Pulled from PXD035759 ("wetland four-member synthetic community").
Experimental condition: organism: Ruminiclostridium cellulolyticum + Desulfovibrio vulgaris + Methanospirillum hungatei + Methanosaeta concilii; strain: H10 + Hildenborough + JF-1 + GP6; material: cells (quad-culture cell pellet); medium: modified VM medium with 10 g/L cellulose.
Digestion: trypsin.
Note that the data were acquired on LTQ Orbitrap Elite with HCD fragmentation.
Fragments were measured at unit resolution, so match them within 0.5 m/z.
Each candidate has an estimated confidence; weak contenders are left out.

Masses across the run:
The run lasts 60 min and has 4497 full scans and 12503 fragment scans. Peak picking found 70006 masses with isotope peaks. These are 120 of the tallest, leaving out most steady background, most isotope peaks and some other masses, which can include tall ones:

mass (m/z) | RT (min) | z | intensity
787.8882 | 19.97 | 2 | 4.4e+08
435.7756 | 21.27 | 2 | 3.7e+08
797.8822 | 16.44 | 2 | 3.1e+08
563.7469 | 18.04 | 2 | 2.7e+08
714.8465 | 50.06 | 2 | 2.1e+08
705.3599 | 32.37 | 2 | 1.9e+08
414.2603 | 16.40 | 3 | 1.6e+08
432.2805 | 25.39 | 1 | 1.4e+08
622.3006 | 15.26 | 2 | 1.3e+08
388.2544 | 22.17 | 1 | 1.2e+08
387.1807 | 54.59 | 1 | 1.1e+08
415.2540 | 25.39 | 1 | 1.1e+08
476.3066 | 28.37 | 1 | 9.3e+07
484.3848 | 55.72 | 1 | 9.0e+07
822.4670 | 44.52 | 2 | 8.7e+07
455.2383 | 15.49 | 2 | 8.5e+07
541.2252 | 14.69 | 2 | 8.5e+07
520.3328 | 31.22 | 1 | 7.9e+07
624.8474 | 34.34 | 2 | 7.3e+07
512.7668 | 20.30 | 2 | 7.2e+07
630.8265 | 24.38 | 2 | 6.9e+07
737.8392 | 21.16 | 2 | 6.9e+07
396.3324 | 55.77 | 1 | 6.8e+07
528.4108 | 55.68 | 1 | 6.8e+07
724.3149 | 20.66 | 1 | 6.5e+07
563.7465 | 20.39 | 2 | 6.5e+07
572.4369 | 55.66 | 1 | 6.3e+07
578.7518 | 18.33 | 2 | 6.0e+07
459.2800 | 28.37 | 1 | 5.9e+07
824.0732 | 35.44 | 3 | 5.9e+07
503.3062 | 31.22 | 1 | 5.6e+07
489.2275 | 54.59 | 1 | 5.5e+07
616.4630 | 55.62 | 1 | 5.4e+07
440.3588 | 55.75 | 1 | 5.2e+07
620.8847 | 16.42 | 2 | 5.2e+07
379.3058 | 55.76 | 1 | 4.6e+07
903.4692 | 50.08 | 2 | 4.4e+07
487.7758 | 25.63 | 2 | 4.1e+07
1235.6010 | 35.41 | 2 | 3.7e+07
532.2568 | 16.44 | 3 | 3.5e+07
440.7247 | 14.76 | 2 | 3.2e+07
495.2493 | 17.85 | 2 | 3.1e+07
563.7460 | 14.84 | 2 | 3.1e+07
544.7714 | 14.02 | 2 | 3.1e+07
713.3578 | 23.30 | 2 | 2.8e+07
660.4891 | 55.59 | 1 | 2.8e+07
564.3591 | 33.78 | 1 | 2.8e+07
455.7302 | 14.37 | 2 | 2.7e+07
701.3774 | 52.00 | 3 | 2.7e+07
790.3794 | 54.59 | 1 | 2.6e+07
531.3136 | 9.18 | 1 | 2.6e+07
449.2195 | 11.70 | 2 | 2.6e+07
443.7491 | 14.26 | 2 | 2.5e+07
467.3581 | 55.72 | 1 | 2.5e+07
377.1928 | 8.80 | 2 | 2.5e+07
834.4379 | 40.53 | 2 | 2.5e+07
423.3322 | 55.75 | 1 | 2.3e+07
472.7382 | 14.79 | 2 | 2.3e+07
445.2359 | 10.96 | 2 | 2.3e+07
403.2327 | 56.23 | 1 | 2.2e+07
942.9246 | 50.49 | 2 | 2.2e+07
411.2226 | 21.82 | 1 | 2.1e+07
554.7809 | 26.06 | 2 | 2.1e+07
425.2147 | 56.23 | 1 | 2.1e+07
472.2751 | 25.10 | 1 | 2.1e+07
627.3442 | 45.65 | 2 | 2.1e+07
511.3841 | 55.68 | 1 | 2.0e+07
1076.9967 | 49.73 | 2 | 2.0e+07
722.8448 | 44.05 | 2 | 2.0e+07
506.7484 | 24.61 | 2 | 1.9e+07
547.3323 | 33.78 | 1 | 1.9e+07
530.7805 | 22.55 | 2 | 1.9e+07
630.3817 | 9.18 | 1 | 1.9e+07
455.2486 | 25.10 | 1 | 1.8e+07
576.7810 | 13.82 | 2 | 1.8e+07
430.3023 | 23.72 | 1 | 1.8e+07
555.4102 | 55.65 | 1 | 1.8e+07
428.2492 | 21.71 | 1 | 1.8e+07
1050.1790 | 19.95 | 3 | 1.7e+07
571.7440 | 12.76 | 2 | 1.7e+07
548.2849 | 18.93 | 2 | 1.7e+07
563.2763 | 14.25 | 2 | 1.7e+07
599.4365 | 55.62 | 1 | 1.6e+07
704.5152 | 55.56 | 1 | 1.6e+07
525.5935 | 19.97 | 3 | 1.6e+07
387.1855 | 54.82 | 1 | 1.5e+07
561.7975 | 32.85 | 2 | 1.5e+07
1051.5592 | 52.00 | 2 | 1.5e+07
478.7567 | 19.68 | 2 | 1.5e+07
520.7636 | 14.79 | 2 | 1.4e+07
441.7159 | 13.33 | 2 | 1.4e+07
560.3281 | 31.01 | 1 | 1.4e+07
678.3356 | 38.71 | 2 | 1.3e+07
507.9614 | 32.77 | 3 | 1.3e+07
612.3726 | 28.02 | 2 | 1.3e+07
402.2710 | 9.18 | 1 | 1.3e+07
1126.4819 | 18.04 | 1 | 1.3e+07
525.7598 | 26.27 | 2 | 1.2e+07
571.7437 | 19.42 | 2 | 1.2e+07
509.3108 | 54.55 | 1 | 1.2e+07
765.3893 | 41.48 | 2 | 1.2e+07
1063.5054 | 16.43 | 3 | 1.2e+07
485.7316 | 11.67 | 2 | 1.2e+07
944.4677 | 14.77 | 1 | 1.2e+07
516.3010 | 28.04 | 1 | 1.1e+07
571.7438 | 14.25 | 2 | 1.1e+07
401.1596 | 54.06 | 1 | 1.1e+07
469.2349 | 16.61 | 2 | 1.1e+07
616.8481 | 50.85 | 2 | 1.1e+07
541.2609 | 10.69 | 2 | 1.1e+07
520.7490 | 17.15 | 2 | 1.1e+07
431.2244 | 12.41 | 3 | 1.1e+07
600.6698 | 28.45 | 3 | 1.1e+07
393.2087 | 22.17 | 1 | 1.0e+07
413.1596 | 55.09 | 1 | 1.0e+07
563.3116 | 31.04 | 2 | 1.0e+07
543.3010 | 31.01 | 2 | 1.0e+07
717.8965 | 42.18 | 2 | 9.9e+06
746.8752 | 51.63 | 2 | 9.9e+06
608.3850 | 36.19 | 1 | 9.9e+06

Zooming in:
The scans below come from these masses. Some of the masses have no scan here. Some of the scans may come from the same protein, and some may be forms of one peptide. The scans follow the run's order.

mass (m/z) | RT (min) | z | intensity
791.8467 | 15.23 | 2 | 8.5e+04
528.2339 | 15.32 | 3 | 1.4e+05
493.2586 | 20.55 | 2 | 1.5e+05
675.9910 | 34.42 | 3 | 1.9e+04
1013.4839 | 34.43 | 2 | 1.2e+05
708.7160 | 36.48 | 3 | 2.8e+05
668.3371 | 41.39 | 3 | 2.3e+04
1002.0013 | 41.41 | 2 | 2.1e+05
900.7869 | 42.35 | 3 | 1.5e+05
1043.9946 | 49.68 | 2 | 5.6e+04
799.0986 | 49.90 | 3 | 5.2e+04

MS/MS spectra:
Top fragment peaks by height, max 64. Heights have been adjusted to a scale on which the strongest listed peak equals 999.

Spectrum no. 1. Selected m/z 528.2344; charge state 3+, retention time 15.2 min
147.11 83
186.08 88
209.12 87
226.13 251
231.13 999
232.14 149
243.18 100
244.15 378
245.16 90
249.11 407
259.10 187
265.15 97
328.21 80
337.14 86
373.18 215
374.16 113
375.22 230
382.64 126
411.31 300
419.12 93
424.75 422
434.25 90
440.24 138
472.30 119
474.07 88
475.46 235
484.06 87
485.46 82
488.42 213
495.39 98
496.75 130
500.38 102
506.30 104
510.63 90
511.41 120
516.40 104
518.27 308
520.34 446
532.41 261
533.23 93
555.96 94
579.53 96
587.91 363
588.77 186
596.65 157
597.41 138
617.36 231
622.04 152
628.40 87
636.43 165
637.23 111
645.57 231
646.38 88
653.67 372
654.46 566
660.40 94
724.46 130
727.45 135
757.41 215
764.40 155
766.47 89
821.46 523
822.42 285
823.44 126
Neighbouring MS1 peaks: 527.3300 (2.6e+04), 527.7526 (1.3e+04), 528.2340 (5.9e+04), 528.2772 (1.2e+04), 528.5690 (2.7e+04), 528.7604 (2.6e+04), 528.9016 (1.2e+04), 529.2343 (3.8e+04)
Matches:
1. EFNENKPSM(+15.99)DMPK, 95%
Interpreted peaks: 147.11 is y1+, 244.15 is y2+, 249.11 is a2+, 375.22 is y3+, 411.31 is y7++, 472.30 is y4-H2O+, 474.07 is b8++, 475.46 is y8++, 520.34 is b4+, 532.41 is y9++, 653.67 is y11++, 724.46 is y6+, 727.45 is y12++, 821.46 is y7+, 822.42 is y7+ M+1

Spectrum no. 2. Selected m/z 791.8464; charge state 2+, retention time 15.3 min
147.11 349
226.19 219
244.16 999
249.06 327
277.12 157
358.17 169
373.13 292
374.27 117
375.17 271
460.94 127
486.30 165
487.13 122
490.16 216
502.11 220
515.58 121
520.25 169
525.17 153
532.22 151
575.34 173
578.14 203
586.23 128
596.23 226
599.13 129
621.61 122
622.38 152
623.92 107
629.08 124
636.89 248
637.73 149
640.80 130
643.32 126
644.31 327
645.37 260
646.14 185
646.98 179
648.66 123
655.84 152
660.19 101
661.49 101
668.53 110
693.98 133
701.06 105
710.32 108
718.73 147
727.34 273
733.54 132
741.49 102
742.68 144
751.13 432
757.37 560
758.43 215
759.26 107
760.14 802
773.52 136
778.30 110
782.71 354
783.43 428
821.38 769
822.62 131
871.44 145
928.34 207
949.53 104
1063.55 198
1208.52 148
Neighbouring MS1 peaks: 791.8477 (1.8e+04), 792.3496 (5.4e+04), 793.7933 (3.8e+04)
Same neutral mass as scan 1, at another charge and at about the same time. The peaks in common include scan 1's b4+, y1+, y2+, y3+, y7+, y9++ and y12++.
Matches:
1. EFNENKPSM(+15.99)DMPK, 99%
Interpreted peaks: 147.11 is y1+, 226.19 is y2-H2O+, 244.16 is y2+, 249.06 is a2+, 277.12 is b2+, 358.17 is y3-NH3+, 373.13 is b3-H2O+, 375.17 is y3+, 490.16 is y4+, 502.11 is b4-H2O+, 520.25 is b4+, 532.22 is y9++, 727.34 is y12++, 782.71 is prec-H2O++, 821.38 is y7+, 928.34 is b8-H2O+, 949.53 is y8+, 1063.55 is y9+, 1208.52 is b10+

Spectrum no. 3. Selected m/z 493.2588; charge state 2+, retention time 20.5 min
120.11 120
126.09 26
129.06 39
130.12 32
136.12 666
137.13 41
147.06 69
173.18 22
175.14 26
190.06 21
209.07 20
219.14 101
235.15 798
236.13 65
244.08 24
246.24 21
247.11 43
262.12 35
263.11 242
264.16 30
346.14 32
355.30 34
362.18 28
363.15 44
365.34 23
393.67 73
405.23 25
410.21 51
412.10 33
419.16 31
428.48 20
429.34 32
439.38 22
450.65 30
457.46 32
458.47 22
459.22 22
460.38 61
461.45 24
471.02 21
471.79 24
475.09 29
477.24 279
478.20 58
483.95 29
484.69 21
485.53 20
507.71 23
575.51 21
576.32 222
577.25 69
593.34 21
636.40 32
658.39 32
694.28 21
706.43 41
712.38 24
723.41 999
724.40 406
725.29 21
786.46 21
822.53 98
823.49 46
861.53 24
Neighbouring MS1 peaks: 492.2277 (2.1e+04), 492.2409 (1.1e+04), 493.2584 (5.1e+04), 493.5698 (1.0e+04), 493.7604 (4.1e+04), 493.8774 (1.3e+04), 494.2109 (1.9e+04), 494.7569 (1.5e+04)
Matches:
1. YVFVNTSR, 99%
Interpreted peaks: 120.11 is F immonium, 175.14 is y1+, 235.15 is a2+, 262.12 is y2+, 263.11 is b2+, 346.14 is y3-NH3+, 363.15 is y3+, 410.21 is b3+, 459.22 is y4-H2O+, 477.24 is y4+, 478.20 is y4+ M+1, 576.32 is y5+, 577.25 is y5+ M+1, 723.41 is y6+, 822.53 is y7+, 823.49 is y7+ M+1

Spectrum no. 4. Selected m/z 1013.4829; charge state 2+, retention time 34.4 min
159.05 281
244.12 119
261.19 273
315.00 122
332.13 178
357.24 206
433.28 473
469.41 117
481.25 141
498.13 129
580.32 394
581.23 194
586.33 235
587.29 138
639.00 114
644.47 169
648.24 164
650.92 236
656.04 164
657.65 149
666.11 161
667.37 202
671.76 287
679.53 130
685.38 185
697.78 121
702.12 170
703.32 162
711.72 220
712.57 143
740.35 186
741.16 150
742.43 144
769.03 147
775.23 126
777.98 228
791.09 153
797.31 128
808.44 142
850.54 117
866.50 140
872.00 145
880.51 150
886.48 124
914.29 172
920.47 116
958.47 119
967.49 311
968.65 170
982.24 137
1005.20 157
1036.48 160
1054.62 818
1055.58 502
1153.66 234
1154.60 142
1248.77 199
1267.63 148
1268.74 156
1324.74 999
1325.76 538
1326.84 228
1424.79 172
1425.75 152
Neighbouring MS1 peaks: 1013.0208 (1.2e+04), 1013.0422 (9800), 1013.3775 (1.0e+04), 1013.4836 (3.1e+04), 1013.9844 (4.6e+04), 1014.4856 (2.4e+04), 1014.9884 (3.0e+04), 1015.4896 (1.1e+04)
Matches:
1. WSTGGNVGNVSSSNVFTANK, 99%
Interpreted peaks: 244.12 is y2-NH3+, 261.19 is y2+, 332.13 is y3+, 357.24 is b3-H2O+, 433.28 is y4+, 580.32 is y5+, 581.23 is y5+ M+1, 586.33 is b6-NH3+, 679.53 is y6+, 685.38 is b7-NH3+, 742.43 is b8-NH3+, 880.51 is y8+, 920.47 is y19++, 967.49 is y9+, 968.65 is y9+ M+1, 1054.62 is y10+, 1055.58 is y10+ M+1, 1153.66 is y11+, 1154.60 is y11+ M+1, 1267.63 is y12+, 1324.74 is y13+, 1325.76 is y13+ M+1

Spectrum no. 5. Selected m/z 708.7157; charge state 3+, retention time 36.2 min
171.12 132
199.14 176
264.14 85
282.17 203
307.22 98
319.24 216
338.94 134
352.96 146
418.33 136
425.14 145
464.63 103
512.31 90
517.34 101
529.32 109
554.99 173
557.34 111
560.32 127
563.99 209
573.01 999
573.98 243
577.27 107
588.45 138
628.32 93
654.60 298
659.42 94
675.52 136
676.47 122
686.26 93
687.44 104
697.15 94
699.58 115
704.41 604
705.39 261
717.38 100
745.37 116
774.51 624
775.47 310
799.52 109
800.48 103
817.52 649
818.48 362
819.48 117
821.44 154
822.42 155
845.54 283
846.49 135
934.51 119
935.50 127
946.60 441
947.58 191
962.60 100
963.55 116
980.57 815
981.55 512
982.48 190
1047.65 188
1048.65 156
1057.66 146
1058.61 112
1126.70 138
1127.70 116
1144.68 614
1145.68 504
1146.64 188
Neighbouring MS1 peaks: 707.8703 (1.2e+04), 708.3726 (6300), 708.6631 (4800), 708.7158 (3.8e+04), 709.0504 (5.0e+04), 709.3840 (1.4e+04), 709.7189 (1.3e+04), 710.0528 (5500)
Matches:
1. GTFKGNVLYPTTAGEAVVTAK, 99%
Interpreted peaks: 319.24 is y3+, 352.96 is b7++, 418.33 is y4+, 517.34 is y5+, 573.01 is y12++, 588.45 is y6+, 654.60 is y13++, 687.44 is b7-NH3+, 704.41 is b7+ or b14++, 717.38 is y7+, 774.51 is y8+, 775.47 is y8+ M+1, 799.52 is b8-H2O+, 817.52 is b8+ or y16++, 845.54 is y9+, 846.49 is y9+ M+1, 946.60 is y10+, 947.58 is y10+ M+1, 962.60 is b9-H2O+, 963.55 is b9-NH3+, 980.57 is b9+, 981.55 is b9+ M+1, 1047.65 is y11+, 1048.65 is y11+ M+1, 1126.70 is y12-H2O+, 1127.70 is y12-H2O+ M+1, 1144.68 is y12+, 1145.68 is y12+ M+1

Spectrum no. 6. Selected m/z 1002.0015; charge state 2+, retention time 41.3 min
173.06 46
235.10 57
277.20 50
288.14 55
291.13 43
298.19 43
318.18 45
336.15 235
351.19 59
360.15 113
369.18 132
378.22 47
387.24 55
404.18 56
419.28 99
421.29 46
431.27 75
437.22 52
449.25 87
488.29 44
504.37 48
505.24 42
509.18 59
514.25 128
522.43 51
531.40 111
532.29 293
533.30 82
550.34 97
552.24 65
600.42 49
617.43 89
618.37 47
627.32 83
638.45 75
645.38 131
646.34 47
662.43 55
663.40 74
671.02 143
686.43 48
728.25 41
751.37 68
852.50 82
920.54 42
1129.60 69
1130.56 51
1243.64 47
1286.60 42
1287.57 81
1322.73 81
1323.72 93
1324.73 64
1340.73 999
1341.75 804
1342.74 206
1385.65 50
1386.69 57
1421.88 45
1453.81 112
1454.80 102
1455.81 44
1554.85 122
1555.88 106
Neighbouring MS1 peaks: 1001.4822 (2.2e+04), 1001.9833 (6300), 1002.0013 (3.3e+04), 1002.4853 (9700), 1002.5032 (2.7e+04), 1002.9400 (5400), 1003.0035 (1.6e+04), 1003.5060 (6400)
Matches:
1. TAYLTLPNGGYTLESSTSK, 99%
Interpreted peaks: 173.06 is b2+, 336.15 is b3+, 404.18 is y4-H2O+, 421.29 is a4+, 431.27 is b4-H2O+, 449.25 is b4+, 509.18 is y5+, 522.43 is a5+, 532.29 is b5-H2O+, 533.30 is b5-H2O+ M+1, 550.34 is b5+, 638.45 is y6+, 645.38 is b6-H2O+, 646.34 is b6-H2O+ M+1, 663.40 is b6+, 671.02 is y13++, 751.37 is y7+, 852.50 is y8+, 1129.60 is y11+, 1130.56 is y11+ M+1, 1243.64 is y12+, 1322.73 is y13-H2O+, 1323.72 is y13-NH3+, 1324.73 is y13-NH3+ M+1, 1340.73 is y13+, 1341.75 is y13+ M+1, 1453.81 is y14+, 1454.80 is y14+ M+1, 1554.85 is y15+, 1555.88 is y15+ M+1

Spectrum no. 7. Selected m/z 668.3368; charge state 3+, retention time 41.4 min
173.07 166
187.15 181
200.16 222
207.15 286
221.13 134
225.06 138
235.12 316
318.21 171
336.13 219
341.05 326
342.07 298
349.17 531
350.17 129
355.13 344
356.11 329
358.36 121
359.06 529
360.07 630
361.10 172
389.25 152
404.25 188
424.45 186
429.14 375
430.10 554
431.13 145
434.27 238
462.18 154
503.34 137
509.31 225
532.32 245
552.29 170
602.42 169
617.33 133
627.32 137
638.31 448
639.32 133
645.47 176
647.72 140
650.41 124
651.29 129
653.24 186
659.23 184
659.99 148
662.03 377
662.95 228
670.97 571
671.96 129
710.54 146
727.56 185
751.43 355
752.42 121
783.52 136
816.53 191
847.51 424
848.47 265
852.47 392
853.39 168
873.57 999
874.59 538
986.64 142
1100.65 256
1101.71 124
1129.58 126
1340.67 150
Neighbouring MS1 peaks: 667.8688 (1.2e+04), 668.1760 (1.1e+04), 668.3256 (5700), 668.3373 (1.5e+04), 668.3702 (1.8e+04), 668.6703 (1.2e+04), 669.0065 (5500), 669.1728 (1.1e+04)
The same neutral mass as scan 6, at another charge and at about the same time. The peaks in common include scan 6's b3+, y5+, y6+, y7+, y8+, y11+, y13+ and y13++.
Matches:
1. TAYLTLPNGGYTLESSTSK, 99%
Interpreted peaks: 173.07 is b2+, 318.21 is b3-H2O+ or y3-NH3+, 336.13 is b3+, 404.25 is y4-H2O+, 509.31 is y5+, 532.32 is b5-H2O+, 638.31 is y6+, 639.32 is y6+ M+1, 645.47 is b6-H2O+, 670.97 is y13++, 727.56 is y14++, 751.43 is y7+, 752.42 is y7+ M+1, 852.47 is y8+, 853.39 is y8+ M+1, 1129.58 is y11+, 1340.67 is y13+

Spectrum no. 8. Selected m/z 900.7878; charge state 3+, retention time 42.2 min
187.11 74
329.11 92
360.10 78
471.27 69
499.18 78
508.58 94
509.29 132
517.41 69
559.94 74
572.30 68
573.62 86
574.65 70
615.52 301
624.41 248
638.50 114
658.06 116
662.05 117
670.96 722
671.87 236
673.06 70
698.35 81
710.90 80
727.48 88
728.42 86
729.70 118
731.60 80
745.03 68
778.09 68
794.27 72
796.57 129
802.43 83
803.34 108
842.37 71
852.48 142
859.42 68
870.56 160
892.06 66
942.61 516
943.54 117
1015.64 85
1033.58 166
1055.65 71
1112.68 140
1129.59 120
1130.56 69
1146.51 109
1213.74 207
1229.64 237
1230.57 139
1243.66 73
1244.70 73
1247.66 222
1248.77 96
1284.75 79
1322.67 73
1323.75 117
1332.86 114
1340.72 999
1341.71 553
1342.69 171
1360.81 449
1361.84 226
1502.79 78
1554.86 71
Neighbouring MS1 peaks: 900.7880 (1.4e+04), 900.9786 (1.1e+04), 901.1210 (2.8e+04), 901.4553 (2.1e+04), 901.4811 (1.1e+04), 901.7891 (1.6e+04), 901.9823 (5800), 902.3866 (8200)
Compared with scan 7, the neutral mass is about 697.35 Da heavier. Recurring here: that scan's y5+, y6+, y8+, y11+, y13+, y13++ and y14++. Shifted by that mass: scan 7's b2+ to 870.56 (b8+ here), b3+ to 1033.58 (b9+ here).
Matches:
1. DVNVNRTAYLTLPNGGYTLESSTSK, 99%
Interpreted peaks: 187.11 is a2+, 329.11 is b3+, 508.58 is y9++ or b9-H2O++, 509.29 is y5+, 517.41 is b9++, 615.52 is b11-H2O++, 624.41 is b11++, 638.50 is y6+, 662.05 is y13-H2O++, 670.96 is y13++, 698.35 is b6+, 727.48 is y14++, 729.70 is b13++, 852.48 is y8+, 870.56 is b8+, 942.61 is y18-H2O++, 1015.64 is y9+, 1033.58 is b9+, 1055.65 is y10-NH3+, 1129.59 is y11+, 1130.56 is y11+ M+1, 1146.51 is b10+, 1229.64 is b11-H2O+, 1230.57 is b11-H2O+ M+1, 1247.66 is b11+, 1248.77 is b11+ M+1, 1322.67 is y13-H2O+, 1340.72 is y13+, 1341.71 is y13+ M+1, 1360.81 is b12+, 1361.84 is b12+ M+1, 1554.86 is y15+

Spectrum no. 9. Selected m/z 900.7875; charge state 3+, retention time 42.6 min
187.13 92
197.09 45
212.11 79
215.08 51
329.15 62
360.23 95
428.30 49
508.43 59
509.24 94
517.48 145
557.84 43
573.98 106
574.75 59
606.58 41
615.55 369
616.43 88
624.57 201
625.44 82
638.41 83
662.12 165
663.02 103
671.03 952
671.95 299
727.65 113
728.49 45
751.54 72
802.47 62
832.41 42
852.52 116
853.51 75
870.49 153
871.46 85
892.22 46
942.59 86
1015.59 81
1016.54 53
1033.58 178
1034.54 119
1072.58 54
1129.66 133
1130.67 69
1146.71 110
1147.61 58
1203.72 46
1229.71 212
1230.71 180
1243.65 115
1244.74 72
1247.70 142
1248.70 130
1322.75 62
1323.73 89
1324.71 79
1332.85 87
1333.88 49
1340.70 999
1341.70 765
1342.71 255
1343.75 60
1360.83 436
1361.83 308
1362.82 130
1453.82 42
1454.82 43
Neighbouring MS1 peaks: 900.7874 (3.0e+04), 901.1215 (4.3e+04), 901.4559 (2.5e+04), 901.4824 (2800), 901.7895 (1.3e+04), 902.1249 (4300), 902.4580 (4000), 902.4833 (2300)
The same precursor as scan 8 and at about the same time. Shared peaks include that scan's b12+, y5+, y6+, y8+, y9+, y13+, y13++ and y14++.
Matches:
1. DVNVNRTAYLTLPNGGYTLESSTSK, 99%
Interpreted peaks: 187.13 is a2+, 197.09 is b2-H2O+, 215.08 is b2+, 329.15 is b3+, 428.30 is b4+, 509.24 is y5+, 517.48 is b9++, 573.98 is b10++, 615.55 is b11-H2O++, 624.57 is b11++, 638.41 is y6+, 662.12 is y13-H2O++, 671.03 is y13++, 727.65 is y14++, 751.54 is y7+, 852.52 is y8+, 870.49 is b8+, 871.46 is b8+ M+1, 942.59 is y18-H2O++, 1015.59 is y9+, 1033.58 is b9+, 1034.54 is b9+ M+1, 1072.58 is y10+, 1129.66 is y11+ or b10-NH3+, 1146.71 is b10+, 1147.61 is b10+ M+1, 1229.71 is b11-H2O+, 1243.65 is y12+, 1244.74 is y12+ M+1, 1247.70 is b11+, 1248.70 is b11+ M+1, 1322.75 is y13-H2O+, 1340.70 is y13+, 1341.70 is y13+ M+1, 1360.83 is b12+, 1361.83 is b12+ M+1, 1453.82 is y14+, 1454.82 is y14+ M+1

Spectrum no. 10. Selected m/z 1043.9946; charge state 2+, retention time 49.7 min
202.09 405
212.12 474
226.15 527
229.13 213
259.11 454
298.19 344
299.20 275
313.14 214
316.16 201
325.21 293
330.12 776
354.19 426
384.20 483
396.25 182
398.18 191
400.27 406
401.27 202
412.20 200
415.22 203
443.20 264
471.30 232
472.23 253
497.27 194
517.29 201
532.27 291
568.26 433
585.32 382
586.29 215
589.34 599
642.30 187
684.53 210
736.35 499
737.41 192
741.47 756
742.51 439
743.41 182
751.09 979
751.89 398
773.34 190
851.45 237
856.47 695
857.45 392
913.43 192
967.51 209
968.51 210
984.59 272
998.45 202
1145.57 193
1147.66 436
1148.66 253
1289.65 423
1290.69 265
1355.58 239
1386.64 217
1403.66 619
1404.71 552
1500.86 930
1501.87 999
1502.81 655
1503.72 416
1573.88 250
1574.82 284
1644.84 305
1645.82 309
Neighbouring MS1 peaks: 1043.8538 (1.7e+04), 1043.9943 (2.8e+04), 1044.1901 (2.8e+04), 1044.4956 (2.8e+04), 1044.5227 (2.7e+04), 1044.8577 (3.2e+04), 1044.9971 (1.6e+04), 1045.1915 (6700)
Matches:
1. NSGAIAAVNGSFFDFGPSGSGK, 99%
Interpreted peaks: 202.09 is b2+, 259.11 is b3+, 313.14 is b4-NH3+, 330.12 is b4+, 415.22 is a5+, 443.20 is b5+, 497.27 is b6-NH3+, 532.27 is y6+, 568.26 is b7-NH3+, 585.32 is b7+, 589.34 is y7+, 684.53 is b8+, 736.35 is y8+, 737.41 is y8+ M+1, 851.45 is y9+, 998.45 is y10+, 1145.57 is y11+, 1289.65 is y13+, 1290.69 is y13+ M+1, 1386.64 is y14-NH3+, 1403.66 is y14+, 1404.71 is y14+ M+1, 1573.88 is y16+, 1574.82 is y16+ M+1, 1644.84 is y17+, 1645.82 is y17+ M+1

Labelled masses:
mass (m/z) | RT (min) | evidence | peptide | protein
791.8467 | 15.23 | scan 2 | EFNENKPSM(+15.99)DMPK | Ig-like, group 2 (B8I1Q9)
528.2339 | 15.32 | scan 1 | EFNENKPSM(+15.99)DMPK | Ig-like, group 2 (B8I1Q9)
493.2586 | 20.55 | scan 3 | YVFVNTSR | Ig-like, group 2 (B8I1Q9)
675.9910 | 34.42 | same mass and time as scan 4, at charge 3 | WSTGGNVGNVSSSNVFTANK | Ig-like, group 2 (B8I1Q9)
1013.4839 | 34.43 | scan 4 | WSTGGNVGNVSSSNVFTANK | Ig-like, group 2 (B8I1Q9)
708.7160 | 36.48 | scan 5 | GTFKGNVLYPTTAGEAVVTAK | Ig-like, group 2 (B8I1Q9)
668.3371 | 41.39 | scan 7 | TAYLTLPNGGYTLESSTSK | Ig-like, group 2 (B8I1Q9)
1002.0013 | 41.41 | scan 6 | TAYLTLPNGGYTLESSTSK | Ig-like, group 2 (B8I1Q9)
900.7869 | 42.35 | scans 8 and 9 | DVNVNRTAYLTLPNGGYTLESSTSK | Ig-like, group 2 (B8I1Q9)
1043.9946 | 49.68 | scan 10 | NSGAIAAVNGSFFDFGPSGSGK | Ig-like, group 2 (B8I1Q9)
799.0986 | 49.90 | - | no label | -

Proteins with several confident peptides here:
- Scans 1, 2, 3, 4, 5, 6, 7, 8, 9 and 10: 7 peptides of Ig-like, group 2 (Ccel_3406, B8I1Q9). These scans cover residues 96-117, 219-231, 407-414, 444-464, 522-541 and 616-640 of its 952 residues.